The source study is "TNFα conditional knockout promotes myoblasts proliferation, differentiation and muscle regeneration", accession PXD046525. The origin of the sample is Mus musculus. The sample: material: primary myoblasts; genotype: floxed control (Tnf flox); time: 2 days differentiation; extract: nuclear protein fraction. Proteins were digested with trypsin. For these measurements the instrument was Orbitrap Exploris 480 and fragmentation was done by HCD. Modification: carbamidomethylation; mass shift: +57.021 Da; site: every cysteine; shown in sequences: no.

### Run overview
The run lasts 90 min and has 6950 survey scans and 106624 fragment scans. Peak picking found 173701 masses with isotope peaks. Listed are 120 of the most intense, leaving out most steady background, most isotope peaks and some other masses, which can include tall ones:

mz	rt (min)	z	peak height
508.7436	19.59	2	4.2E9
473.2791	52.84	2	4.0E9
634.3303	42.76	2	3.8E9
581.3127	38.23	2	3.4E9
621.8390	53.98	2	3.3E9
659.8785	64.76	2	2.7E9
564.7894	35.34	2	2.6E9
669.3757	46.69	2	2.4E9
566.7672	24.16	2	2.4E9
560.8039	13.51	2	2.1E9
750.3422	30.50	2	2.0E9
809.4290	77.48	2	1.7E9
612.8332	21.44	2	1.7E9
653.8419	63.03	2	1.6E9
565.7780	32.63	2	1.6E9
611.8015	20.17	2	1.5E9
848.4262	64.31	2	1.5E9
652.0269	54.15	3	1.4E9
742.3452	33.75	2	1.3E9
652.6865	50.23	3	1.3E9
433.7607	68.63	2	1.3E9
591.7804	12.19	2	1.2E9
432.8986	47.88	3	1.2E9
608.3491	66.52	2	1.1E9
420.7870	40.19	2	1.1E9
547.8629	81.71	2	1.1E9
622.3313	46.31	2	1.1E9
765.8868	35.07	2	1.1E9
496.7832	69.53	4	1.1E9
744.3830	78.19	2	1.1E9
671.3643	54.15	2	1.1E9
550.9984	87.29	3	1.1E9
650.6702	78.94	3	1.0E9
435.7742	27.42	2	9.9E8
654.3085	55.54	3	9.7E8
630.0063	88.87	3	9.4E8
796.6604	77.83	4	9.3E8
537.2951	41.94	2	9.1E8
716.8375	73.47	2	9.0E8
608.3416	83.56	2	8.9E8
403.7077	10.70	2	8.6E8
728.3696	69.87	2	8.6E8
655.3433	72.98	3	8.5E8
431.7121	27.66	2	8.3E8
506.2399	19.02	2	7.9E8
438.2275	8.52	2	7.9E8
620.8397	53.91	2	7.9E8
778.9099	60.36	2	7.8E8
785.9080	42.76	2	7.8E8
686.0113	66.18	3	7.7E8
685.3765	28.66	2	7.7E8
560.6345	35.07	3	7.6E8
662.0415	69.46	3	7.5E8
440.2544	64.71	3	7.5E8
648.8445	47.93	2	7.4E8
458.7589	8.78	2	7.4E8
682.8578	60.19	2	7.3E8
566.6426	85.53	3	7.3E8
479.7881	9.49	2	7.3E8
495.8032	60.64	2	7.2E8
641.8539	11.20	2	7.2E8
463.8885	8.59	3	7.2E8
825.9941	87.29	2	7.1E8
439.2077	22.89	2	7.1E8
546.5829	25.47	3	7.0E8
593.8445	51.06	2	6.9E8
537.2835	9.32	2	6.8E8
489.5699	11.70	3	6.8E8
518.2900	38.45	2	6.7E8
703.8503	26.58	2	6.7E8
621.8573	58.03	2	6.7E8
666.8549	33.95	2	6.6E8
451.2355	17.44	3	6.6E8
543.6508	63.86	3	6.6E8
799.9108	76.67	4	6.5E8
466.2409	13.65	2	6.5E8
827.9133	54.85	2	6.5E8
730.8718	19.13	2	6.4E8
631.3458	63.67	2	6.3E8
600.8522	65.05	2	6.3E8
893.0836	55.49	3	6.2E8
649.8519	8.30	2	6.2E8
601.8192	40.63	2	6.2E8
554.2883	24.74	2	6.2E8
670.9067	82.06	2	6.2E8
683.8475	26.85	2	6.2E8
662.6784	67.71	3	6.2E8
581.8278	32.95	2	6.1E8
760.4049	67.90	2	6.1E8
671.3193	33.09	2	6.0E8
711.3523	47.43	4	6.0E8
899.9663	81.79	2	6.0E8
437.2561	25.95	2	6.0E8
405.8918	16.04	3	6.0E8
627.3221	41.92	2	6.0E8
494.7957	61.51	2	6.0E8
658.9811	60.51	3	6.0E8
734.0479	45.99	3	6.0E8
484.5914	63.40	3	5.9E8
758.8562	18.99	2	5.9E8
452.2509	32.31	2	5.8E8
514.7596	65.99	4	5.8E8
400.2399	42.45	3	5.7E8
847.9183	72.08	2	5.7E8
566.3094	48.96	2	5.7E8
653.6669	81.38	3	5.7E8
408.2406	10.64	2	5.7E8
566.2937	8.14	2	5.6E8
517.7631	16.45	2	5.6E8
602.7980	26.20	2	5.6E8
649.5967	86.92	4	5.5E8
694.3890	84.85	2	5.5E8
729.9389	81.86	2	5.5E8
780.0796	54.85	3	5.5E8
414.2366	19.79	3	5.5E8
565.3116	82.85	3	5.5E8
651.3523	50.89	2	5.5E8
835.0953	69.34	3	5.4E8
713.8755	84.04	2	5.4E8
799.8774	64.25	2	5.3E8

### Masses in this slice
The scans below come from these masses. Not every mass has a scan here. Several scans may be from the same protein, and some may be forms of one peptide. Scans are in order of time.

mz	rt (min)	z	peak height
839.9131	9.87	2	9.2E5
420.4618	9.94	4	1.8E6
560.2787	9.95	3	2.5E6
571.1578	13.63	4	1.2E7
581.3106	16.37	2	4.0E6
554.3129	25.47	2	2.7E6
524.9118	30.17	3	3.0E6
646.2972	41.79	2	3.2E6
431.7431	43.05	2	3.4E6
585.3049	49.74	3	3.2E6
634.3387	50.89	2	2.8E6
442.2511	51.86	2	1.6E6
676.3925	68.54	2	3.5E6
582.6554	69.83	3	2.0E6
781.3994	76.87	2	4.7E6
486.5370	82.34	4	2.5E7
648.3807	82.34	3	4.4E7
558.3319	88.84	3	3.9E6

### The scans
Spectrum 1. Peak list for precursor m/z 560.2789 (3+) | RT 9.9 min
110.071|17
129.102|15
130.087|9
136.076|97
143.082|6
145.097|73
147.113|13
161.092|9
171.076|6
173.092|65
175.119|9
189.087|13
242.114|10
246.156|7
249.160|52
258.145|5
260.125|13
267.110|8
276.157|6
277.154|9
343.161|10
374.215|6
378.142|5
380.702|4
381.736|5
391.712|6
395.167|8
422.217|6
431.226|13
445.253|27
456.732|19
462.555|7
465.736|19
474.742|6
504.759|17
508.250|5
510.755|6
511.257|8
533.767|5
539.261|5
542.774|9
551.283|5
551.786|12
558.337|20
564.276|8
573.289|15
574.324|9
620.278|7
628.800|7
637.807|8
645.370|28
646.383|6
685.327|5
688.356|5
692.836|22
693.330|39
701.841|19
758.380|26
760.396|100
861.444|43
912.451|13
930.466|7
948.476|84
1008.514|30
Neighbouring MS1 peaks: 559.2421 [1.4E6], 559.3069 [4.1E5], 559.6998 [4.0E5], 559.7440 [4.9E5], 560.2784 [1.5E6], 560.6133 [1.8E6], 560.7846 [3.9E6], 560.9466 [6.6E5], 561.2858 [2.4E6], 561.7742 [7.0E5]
Matched peaks: y1 +K at 147.113 | y2 +E at 276.157 | y5 +GQI at 574.324 | y7²⁺ +AH at 391.712 | y9 +PE at 1008.514 | y9²⁺ at 504.759 | y10²⁺ +H at 573.289 | y11²⁺ +E at 637.807 | y12²⁺ +Q at 701.841 | y13²⁺ +L at 758.380 | b2 +YL at 277.154 | y1-H2O at 129.102 | y1-NH3 at 130.087 | y2-H2O at 258.145 | y11-H2O²⁺ at 628.800 | y12-H2O²⁺ at 692.836 | b12-H2O²⁺ at 693.330 | a2 at 249.160 | int(QEH) at 395.167 | int(LQEH) at 508.250 | int(PEAHGQ) at 620.278 | Imm-H at 110.071 | Imm-Y at 136.076
Match: YLQEHPEAHGQIEK
How sure: firm, 99%

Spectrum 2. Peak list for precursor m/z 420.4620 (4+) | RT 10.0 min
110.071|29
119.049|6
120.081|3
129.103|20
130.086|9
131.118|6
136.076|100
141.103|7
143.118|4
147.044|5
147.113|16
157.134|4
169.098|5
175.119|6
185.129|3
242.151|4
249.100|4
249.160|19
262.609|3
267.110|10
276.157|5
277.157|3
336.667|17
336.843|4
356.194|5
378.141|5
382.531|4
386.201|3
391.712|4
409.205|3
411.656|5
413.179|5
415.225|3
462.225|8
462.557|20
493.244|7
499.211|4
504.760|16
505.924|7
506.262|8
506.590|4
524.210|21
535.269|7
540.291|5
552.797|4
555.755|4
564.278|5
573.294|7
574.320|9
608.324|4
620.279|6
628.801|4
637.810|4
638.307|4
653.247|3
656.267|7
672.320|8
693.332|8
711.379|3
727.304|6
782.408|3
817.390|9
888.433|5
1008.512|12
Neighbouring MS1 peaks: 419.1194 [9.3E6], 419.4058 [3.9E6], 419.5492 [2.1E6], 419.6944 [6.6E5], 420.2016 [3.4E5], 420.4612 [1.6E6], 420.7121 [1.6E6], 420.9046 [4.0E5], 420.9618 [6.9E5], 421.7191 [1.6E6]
The same neutral mass as scan 1, in a different charge state and at about the same time. Shared peaks include scan 1's y1, y2, y5, y7²⁺, y9, y9²⁺, y10²⁺ and y11²⁺.
Matched peaks: y1 +K at 147.113 | y2 +E at 276.157 | y5 +GQI at 574.320 | y6 +H at 711.379 | y6²⁺ at 356.194 | y7²⁺ +A at 391.712 | y9 +PE at 1008.512 | y9²⁺ at 504.760 | y9³⁺ at 336.843 | y10²⁺ +H at 573.294 | y10³⁺ at 382.531 | y11²⁺ +E at 637.810 | y13³⁺ +LQ at 505.924 | b2 +YL at 277.157 | y1-H2O at 129.103 | y1-NH3 at 130.086 | y11-H2O²⁺ at 628.801 | b12-H2O²⁺ at 693.332 | a2 at 249.160 | int(LQ) at 242.151 | int(EH-H2O) at 249.100 | int(EH) at 267.110 | int(PEAHGQ) at 620.279 | Imm-H at 110.071 | Imm-Y at 136.076 | y13³⁺ 13C at 506.262 | y11²⁺ 13C at 638.307
Match: YLQEHPEAHGQIEK
How sure: firm, 99%

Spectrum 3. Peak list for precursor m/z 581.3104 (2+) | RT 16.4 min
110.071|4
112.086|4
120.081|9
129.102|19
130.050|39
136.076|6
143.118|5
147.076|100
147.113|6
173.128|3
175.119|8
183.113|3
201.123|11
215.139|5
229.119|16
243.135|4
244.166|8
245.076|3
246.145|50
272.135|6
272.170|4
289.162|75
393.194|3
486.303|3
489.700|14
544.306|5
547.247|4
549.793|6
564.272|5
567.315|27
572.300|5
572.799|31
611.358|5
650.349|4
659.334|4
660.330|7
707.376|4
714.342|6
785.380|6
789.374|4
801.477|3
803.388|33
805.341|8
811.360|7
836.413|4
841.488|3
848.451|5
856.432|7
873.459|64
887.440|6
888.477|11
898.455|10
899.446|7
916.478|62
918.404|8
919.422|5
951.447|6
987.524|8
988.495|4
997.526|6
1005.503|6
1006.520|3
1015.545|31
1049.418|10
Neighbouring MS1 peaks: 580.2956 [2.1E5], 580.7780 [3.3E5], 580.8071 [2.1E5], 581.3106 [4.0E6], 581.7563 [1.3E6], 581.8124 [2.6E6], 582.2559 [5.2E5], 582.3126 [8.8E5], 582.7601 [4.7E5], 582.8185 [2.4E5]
Matched peaks: y1 +Q at 147.076 | y2 +V at 246.145 | b5 at 544.306 | b6 +D at 659.334 | b8 +SG at 803.388 | b9 +I at 916.478 | b10 +V at 1015.545 | y1-NH3 at 130.050 | y2-NH3 at 229.119 | y9-H2O at 887.440 | b8-H2O at 785.380 | b8-H2O²⁺ at 393.194 | b9-H2O at 898.455 | b9-NH3 at 899.446 | b10-H2O at 997.526 | a9 at 888.477 | parent-H2O²⁺ at 572.300 | parent-NH3²⁺ at 572.799
Match: KQTSVDSGIVQ
How sure: firm, 99%

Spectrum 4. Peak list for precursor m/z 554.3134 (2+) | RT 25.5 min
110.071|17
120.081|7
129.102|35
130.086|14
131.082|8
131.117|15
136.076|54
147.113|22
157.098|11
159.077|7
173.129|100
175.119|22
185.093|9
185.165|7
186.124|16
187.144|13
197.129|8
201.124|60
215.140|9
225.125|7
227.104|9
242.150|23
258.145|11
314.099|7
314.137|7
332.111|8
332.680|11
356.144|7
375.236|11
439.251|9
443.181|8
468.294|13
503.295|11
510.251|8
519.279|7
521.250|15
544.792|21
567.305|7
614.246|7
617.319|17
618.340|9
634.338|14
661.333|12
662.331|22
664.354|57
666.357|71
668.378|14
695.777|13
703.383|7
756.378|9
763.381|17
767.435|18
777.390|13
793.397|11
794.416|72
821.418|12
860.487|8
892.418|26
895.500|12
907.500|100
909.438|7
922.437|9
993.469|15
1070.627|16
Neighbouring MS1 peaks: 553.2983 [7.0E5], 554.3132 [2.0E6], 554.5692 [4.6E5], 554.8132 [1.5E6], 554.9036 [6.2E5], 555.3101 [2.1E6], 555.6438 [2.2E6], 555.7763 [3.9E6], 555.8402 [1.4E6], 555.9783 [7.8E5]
Matched peaks: y1 +R at 175.119 | y3 +TV at 375.236 | y4 +Q at 503.295 | y5 +Y at 666.357 | y6 +Q at 794.416 | y7 +I at 907.500 | b2 +TV at 201.124 | y6-NH3 at 777.390 | a2 at 173.129 | int(IQ) at 242.150 | Imm-Y at 136.076
Match: TVIQYQTVR
How sure: firm, 99%

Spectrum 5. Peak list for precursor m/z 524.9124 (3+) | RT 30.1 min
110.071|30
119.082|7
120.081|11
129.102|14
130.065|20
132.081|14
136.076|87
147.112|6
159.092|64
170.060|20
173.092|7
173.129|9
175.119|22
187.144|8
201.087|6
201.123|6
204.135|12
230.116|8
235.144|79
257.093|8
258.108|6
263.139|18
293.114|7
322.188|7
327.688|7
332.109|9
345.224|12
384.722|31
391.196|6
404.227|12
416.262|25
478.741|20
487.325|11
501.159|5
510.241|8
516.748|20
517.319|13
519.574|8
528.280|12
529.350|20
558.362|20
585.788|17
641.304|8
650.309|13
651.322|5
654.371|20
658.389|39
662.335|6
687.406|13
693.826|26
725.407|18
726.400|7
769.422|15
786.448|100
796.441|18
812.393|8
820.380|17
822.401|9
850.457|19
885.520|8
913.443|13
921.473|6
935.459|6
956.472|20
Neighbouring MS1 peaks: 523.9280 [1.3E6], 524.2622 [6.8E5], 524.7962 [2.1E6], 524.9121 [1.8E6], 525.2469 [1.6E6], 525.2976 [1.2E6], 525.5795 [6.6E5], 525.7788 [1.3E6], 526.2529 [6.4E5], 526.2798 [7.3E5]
Matched peaks: y1 +R at 175.119 | y3 +TQ at 404.227 | y5 +HL at 654.371 | y5²⁺ at 327.688 | y6 +A at 725.407 | y7 +A at 796.441 | y8 +C at 956.472 | y8²⁺ at 478.741 | y9²⁺ +V at 528.280 | y10²⁺ +D at 585.788 | y11²⁺ +E at 650.309 | y12²⁺ +S at 693.826 | y11-H2O²⁺ at 641.304 | int(AHL) at 322.188 | int(SED) at 332.109 | Imm-H at 110.071 | Imm-W at 159.092
Match: WSEDVCAAHLTQR
How sure: firm, 99%
Probably mixed in: YVQELAAVR/2 at m/z 524.80, with b2 at 263.139 | y3 at 345.224 | b3 at 391.196 | y4 at 416.262 | y5 at 529.350 | y6 at 658.389 | y7 at 786.448 | y8 at 885.520

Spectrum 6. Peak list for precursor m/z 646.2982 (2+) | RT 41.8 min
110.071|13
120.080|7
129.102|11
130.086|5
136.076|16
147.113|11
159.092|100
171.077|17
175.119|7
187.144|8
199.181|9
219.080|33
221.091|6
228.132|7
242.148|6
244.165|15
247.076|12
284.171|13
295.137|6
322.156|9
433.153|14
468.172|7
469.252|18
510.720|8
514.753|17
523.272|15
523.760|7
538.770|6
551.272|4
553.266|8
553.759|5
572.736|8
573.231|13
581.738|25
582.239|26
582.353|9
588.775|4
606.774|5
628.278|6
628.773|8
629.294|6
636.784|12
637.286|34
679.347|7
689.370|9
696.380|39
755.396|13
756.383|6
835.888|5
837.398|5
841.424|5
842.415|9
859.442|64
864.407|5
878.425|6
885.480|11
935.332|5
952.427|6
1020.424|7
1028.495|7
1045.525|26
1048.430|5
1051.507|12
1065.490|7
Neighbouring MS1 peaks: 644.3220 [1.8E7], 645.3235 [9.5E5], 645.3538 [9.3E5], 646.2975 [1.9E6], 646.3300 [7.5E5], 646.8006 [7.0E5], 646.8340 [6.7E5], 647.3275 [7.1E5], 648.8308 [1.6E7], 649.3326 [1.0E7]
Matched peaks: y1 +K at 147.113 | y2 +H at 284.171 | y4 +GQ at 469.252 | y6 +NL at 696.380 | y7 +Y at 859.442 | y8 +W at 1045.525 | y8²⁺ at 523.272 | y9²⁺ +M at 588.775 | b2 +DM at 247.076 | b3 +W at 433.153 | y1-H2O at 129.102 | y1-NH3 at 130.086 | y6-NH3 at 679.347 | y7-NH3 at 842.415 | y8-NH3 at 1028.495 | y8-NH3²⁺ at 514.753 | a2 at 219.080 | parent-H2O²⁺ at 637.286 | int(NL) at 228.132 | Imm-H at 110.071 | Imm-Y at 136.076 | Imm-W at 159.092
Match: DMWYNLGQHK
How sure: firm, 99%

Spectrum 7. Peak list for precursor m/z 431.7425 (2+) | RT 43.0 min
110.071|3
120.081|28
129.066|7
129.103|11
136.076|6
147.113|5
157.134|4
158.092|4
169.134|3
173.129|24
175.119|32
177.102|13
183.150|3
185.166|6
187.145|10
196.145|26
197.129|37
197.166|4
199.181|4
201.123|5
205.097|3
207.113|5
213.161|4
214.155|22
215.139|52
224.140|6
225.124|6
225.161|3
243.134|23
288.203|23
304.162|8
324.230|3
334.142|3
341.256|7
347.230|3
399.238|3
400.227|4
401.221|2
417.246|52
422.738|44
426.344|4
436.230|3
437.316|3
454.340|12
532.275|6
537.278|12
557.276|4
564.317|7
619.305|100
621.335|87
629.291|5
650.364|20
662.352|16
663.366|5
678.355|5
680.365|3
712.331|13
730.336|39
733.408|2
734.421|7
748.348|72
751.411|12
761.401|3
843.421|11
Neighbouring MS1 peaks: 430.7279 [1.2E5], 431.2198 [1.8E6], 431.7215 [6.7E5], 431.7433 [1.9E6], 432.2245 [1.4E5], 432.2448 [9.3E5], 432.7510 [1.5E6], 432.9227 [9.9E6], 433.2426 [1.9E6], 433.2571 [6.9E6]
Matched peaks: y1 +R at 175.119 | y2 +I at 288.203 | y3 +E at 417.246 | y4 +F at 564.317 | y5 +G at 621.335 | y6 +I at 734.421 | y1-NH3 at 158.092 | y3-H2O at 399.238 | b2-H2O at 224.140 | b2-NH3 at 225.124 | b5-H2O at 557.276 | a2 at 214.155 | parent-H2O²⁺ at 422.738 | int(GFE) at 334.142 | Imm-F at 120.081
Match: QIGFEIR
How sure: firm, 99%

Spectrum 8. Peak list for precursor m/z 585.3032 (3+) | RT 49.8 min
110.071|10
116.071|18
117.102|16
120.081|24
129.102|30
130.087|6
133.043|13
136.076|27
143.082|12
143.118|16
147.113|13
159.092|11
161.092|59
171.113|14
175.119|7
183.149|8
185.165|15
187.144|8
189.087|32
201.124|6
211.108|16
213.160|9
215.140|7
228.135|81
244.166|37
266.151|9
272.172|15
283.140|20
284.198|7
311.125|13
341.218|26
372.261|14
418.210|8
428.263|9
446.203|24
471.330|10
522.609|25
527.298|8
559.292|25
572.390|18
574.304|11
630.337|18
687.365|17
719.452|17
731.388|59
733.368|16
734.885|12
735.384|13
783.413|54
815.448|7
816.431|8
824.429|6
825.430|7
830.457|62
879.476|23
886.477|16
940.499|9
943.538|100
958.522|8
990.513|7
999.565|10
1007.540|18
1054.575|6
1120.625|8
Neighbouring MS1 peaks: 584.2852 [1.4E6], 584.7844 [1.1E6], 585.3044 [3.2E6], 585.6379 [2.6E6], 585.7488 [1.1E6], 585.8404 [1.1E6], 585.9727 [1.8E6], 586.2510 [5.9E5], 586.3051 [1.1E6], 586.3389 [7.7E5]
Matched peaks: y1 +K at 147.113 | y2 +P at 244.166 | y3 +K at 372.261 | y4 +V at 471.330 | y6 +FT at 719.452 | y7 +C at 879.476 | y8 +Q at 1007.540 | y9 +I at 1120.625 | y12²⁺ +GQY at 734.885 | y13²⁺ +P at 783.413 | y13³⁺ at 522.609 | b2 +TS at 189.087 | y1-H2O at 129.102 | y1-NH3 at 130.087 | y8-NH3 at 990.513 | a2 at 161.092 | int(PGQ) at 283.140 | int(PGQY) at 446.203 | int(PGQYI) at 559.292 | Imm-F at 120.081 | Imm-C(cam) at 133.043 | Imm-Y at 136.076 | y12²⁺ 13C at 735.384
Match: TSPGQYIQCFTVKPK
How sure: firm, 99%
Probably mixed in: AVLAQLGCPIK/2 at m/z 585.34, with b2 at 171.113 | b3 at 284.198 | y5 at 574.304 | y7 at 815.448 | y9 at 999.565

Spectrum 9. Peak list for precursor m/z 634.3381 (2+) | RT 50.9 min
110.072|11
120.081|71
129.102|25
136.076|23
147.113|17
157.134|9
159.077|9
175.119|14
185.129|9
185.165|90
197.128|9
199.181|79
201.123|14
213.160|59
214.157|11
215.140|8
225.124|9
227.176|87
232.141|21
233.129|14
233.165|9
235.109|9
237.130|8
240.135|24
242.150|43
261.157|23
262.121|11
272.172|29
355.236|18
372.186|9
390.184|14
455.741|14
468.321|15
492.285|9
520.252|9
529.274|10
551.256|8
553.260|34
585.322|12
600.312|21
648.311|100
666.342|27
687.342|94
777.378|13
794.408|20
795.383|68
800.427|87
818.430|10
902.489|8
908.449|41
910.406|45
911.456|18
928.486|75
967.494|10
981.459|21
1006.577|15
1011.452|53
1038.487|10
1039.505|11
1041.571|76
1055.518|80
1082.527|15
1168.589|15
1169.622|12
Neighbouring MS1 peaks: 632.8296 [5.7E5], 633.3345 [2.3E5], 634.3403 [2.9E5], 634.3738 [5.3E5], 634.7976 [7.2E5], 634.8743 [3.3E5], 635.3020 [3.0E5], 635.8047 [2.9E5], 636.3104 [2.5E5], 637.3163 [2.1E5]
Matched peaks: y1 +K at 147.113 | y2 +N at 261.157 | y4 +YE at 553.260 | y5 +L at 666.342 | y6 +Q at 794.408 | y7 +N at 908.449 | y8 +F at 1055.518 | y9 +L at 1168.589 | b2 +VL at 213.160 | y1-H2O at 129.102 | y3-H2O at 372.186 | y6-NH3 at 777.378 | y8-NH3 at 1038.487 | a2 at 185.165 | Imm-F at 120.081 | Imm-Y at 136.076
Match: VLFNQLYENK
How sure: firm, 99%
Probably mixed in: IIIQLSAQEPR/2 at m/z 634.37, with y1 at 175.119 | b2 at 227.176 | y2 at 272.172 | b4 at 468.321 | y4 at 529.274 | y5 at 600.312 | y6 at 687.342 | y7 at 800.427 | y8 at 928.486 | y9 at 1041.571

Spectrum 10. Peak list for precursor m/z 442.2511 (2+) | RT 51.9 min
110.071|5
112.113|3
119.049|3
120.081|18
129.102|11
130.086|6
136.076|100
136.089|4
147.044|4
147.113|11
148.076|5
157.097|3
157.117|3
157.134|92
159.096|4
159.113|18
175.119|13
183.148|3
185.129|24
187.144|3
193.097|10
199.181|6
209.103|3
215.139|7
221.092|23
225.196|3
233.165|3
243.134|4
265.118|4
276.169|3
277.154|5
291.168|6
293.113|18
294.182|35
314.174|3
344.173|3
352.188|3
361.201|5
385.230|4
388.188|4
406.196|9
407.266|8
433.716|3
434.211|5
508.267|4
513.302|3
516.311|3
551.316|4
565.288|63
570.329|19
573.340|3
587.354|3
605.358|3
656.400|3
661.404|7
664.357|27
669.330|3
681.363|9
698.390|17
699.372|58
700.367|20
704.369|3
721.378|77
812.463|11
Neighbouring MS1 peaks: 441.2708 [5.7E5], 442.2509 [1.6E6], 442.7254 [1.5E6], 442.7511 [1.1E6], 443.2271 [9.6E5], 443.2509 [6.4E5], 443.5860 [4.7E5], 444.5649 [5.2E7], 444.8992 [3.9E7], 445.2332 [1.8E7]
Matched peaks: y1 +K at 147.113 | y2 +F at 294.182 | y3 +I at 407.266 | y4 +Y at 570.329 | y5 +E at 699.372 | y6 +L at 812.463 | b2 +AL at 185.129 | b3 +E at 314.174 | y1-H2O at 129.102 | y1-NH3 at 130.086 | y2-H2O at 276.169 | y2-NH3 at 277.154 | y5-H2O at 681.363 | a2 at 157.134 | int(LE-CO) at 215.139 | int(LE) at 243.134 | int(EY-CO) at 265.118 | int(EY) at 293.113 | int(LEY-H2O) at 388.188 | int(LEY) at 406.196 | Imm-F at 120.081 | Imm-Y at 136.076
Match: ALEYIFK
How sure: firm, 98%

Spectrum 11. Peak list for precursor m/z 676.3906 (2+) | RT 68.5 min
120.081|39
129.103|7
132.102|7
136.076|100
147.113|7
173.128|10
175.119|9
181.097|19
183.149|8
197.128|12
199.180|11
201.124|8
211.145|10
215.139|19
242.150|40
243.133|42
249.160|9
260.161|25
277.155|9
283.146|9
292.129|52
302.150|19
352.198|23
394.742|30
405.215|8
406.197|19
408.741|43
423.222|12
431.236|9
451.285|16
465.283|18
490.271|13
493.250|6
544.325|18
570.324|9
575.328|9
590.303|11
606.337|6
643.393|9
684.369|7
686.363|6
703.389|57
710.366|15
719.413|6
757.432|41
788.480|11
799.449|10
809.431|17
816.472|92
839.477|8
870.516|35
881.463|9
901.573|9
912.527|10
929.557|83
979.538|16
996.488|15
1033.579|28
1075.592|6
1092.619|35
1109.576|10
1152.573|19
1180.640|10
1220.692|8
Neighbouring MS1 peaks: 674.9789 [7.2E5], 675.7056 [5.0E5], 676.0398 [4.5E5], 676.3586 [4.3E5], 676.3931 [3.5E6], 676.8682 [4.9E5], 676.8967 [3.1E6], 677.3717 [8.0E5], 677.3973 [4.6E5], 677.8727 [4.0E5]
Matched peaks: y1 +L at 132.102 | y2 +Q at 260.161 | y3 +Y at 423.222 | b2 +LP at 211.145 | b5 +INH at 575.328 | b6 +Q at 703.389 | b6²⁺ at 352.198 | b7 +I at 816.472 | b7²⁺ at 408.741 | b8 +I at 929.557 | b8²⁺ at 465.283 | b9 +Y at 1092.619 | y2-H2O at 242.150 | y2-NH3 at 243.133 | y3-H2O at 405.215 | y3-NH3 at 406.197 | b6-NH3 at 686.363 | b7-NH3 at 799.449 | b8-NH3 at 912.527 | b9-NH3 at 1075.592 | a2 at 183.149 | a7 at 788.480 | int(IY-CO) at 249.160 | int(IY) at 277.155 | int(YQ) at 292.129 | int(INHQ) at 493.250 | int(PINHQ) at 590.303 | Imm-Y at 136.076
Match: LPINHQIIYQL
How sure: firm, 99%

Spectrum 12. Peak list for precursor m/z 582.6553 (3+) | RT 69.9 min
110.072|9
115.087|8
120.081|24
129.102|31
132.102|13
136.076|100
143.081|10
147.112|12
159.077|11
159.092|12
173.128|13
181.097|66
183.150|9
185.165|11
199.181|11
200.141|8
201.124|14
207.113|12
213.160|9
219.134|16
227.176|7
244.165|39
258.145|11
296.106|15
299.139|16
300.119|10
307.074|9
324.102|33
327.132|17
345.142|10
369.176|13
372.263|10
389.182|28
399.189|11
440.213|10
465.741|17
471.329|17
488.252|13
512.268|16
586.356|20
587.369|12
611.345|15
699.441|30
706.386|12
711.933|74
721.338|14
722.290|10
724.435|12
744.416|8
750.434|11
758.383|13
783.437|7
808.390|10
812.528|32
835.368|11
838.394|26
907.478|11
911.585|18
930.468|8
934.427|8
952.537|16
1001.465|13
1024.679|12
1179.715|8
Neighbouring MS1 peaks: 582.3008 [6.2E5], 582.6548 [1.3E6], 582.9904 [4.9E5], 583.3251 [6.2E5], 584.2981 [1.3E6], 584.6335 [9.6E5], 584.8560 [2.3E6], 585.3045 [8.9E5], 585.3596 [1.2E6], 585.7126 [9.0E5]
Matched peaks: y1 +K at 147.112 | y2 +P at 244.165 | y3 +K at 372.263 | y4 +V at 471.329 | y5 +D at 586.356 | y6 +I at 699.441 | y7 +I at 812.528 | y8 +V at 911.585 | y9 +L at 1024.679 | y13²⁺ at 711.933 | b2 +YC at 324.102 | b6 at 722.290 | b7 +L at 835.368 | b8 +V at 934.427 | y1-H2O at 129.102 | y14-NH3²⁺ at 783.437 | a2 at 296.106 | int(VL-CO) at 185.165 | int(II-CO) at 199.181 | int(VL) at 213.160 | int(II) at 227.176 | int(PN[+0.9840]S) at 300.119 | int(PN[+0.9840]SV) at 399.189 | int(PN[+0.9840]SVLV) at 611.345 | Imm-Y at 136.076
Match: YCPN[+0.9840]SVLVIIDVKPK
How sure: good, 95%

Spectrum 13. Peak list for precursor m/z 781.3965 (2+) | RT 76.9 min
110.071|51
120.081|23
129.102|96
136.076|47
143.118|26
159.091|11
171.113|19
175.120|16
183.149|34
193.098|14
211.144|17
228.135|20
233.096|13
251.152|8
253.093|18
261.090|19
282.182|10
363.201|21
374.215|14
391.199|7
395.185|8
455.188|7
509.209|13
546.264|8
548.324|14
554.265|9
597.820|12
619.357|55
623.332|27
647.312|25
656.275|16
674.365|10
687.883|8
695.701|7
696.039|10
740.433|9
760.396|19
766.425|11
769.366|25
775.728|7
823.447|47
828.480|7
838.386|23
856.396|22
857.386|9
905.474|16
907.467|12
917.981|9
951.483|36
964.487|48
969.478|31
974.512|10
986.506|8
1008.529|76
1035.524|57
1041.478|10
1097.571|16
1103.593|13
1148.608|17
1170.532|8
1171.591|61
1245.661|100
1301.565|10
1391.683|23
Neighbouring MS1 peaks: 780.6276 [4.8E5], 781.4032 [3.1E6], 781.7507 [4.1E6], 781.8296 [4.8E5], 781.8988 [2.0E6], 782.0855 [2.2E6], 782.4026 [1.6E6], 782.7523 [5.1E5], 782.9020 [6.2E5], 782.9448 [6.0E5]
Matched peaks: y1 +R at 175.120 | y5 at 619.357 | y6 +F at 766.425 | y7 +G at 823.447 | y9 +GQ at 1008.529 | y10 +Y at 1171.591 | y12 +GY at 1391.683 | b2 +AV at 171.113 | b3 +G at 228.135 | b4 +Y at 391.199 | b5 +Y at 554.265 | a2 at 143.118 | a4 at 363.201 | Imm-F at 120.081 | Imm-Y at 136.076
Match: AVGYYGQGFPSFLR
How sure: firm, 99%

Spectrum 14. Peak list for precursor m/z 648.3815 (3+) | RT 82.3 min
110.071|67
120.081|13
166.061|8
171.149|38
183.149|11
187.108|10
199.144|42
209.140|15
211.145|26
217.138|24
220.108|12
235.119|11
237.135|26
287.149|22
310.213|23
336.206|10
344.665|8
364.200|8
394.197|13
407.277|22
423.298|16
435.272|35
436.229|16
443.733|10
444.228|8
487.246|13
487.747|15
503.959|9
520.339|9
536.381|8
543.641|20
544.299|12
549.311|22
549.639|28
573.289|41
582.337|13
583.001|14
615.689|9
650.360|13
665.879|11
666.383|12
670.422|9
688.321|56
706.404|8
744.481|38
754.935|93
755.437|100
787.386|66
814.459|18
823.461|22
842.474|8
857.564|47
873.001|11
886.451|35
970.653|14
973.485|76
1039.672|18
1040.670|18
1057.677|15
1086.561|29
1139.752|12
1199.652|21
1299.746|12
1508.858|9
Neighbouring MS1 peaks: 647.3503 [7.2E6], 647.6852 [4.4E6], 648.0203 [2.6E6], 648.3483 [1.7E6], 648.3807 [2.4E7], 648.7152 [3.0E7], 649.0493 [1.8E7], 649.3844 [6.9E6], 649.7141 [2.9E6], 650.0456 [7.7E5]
Matched peaks: y3 +FNR at 436.229 | y4 +H at 573.289 | y4²⁺ at 287.149 | y5 +D at 688.321 | y5²⁺ at 344.665 | y6 +V at 787.386 | y6²⁺ at 394.197 | y7 +V at 886.451 | y7²⁺ at 443.733 | y8 +S at 973.485 | y8²⁺ at 487.246 | y9 +L at 1086.561 | y10 +L at 1199.652 | y12²⁺ +LV at 706.404 | y13 +P at 1508.858 | y13²⁺ at 754.935 | y14²⁺ +H at 823.461 | y14³⁺ at 549.311 | y15²⁺ +V at 873.001 | y15³⁺ at 582.337 | b2 +VV at 199.144 | b4 +VH at 435.272 | b7 +PLV at 744.481 | b8 +L at 857.564 | b9 +L at 970.653 | b10 +S at 1057.677 | y14-H2O²⁺ at 814.459 | b10-H2O at 1039.672 | b10-H2O²⁺ at 520.339 | a2 at 171.149 | a4 at 407.277 | int(PL-CO) at 183.149 | int(SV) at 187.108 | int(VH-CO) at 209.140 | int(PL) at 211.145 | int(HP) at 235.119 | int(VH) at 237.135 | int(PLV) at 310.213 | int(VVH) at 336.206 | int(PLVL) at 423.298 | int(PLVLL) at 536.381 | Imm-H at 110.071 | Imm-F at 120.081 | y8²⁺ 13C at 487.747 | y13²⁺ 13C at 755.437 | b10-H2O 13C at 1040.670
Match: VVVHPLVLLSVVDHFNR
How sure: firm, 99%

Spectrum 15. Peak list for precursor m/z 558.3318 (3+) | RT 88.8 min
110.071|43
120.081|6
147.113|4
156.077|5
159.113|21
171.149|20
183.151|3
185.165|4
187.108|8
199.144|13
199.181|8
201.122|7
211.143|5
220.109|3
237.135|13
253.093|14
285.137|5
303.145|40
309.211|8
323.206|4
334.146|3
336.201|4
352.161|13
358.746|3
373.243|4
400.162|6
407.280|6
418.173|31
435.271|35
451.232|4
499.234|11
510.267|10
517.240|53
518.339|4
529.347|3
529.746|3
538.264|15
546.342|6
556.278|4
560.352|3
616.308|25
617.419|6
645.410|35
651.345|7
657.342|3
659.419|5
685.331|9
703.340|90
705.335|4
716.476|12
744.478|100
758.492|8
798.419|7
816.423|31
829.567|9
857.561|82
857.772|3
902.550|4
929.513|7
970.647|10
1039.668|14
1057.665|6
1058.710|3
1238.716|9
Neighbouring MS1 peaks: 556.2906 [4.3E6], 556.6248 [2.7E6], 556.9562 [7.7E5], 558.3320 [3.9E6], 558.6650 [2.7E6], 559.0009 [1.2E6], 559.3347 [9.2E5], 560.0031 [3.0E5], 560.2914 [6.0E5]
Compared with scan 14, the neutral mass is about 270.15 Da lighter. The peaks in common include that scan's b2, b4, b7, b8 and b9. Moved by the same mass: scan 14's y4 to 303.145 (y2 here), y5 to 418.173 (y3 here), y6 to 517.240 (y4 here), y7 to 616.308 (y5 here), y8 to 703.340 (y6 here).
Matched peaks: y2 +HF at 303.145 | y3 +D at 418.173 | y4 +V at 517.240 | y5 +V at 616.308 | y6 +S at 703.340 | y7 +L at 816.423 | y8 +L at 929.513 | y11 +PLV at 1238.716 | b2 +VV at 199.144 | b4 +VH at 435.271 | b6 +PL at 645.410 | b6²⁺ at 323.206 | b7 +V at 744.478 | b8 +L at 857.561 | b9 +L at 970.647 | b10²⁺ +S at 529.347 | y2-H2O at 285.137 | y3-H2O at 400.162 | y4-H2O at 499.234 | y6-H2O at 685.331 | y7-H2O at 798.419 | b10-H2O at 1039.668 | a2 at 171.149 | a4 at 407.280 | a8 at 829.567 | int(SV-CO) at 159.113 | int(PL-CO) at 183.151 | int(SV) at 187.108 | int(LS) at 201.122 | int(PL) at 211.143 | int(VH) at 237.135 | int(DH) at 253.093 | int(VVH) at 336.201 | int(VDH) at 352.161 | int(VVDH) at 451.232 | Imm-H at 110.071 | Imm-F at 120.081
Match: VVVHPLVLLSVVDHF
How sure: firm, 99%

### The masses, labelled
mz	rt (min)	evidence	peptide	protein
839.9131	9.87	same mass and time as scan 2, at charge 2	YLQEHPEAHGQIEK	Dock1
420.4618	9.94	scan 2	YLQEHPEAHGQIEK	Dock1
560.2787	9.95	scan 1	YLQEHPEAHGQIEK	Dock1
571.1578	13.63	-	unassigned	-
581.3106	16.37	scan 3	KQTSVDSGIVQ	Dock1
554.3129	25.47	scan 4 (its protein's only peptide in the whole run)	TVIQYQTVR	Ctdnep1 (rests on one peptide)
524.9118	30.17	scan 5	WSEDVCAAHLTQR	Dock1
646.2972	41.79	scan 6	DMWYNLGQHK	Dock1
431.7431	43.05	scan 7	QIGFEIR	Dock1
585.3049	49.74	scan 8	TSPGQYIQCFTVKPK	Dock1
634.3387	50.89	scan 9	VLFNQLYENK	Dock1
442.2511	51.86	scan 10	ALEYIFK	Dock1 (or a close relative)
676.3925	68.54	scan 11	LPINHQIIYQL	Psmd7
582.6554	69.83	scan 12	YCPN[+0.9840]SVLVIIDVKPK	Psmd7
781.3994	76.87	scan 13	AVGYYGQGFPSFLR	Dock1 (or a close relative)
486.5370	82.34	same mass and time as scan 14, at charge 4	VVVHPLVLLSVVDHFNR	Psmd7
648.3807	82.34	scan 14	VVVHPLVLLSVVDHFNR	Psmd7
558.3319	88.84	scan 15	VVVHPLVLLSVVDHF	Psmd7

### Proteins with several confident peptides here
- Scans 1, 2, 3, 5, 6, 7, 8, 9, 10 and 13: 9 peptides of Dedicator of cytokinesis protein 1 (Dock1, Q8BUR4). These scans cover residues 741-747, 754-763, 1061-1077, 1249-1261, 1340-1353, 1396-1410, 1550-1563 and 1855-1865 of its 1865 residues. 2 of the peptides could also come from a close relative.
- Scans 11, 12, 14 and 15: 4 peptides of 26S proteasome non-ATPase regulatory subunit 7 (Psmd7, P26516). These scans cover residues 9-25, 115-129 and 220-230 of its 321 residues.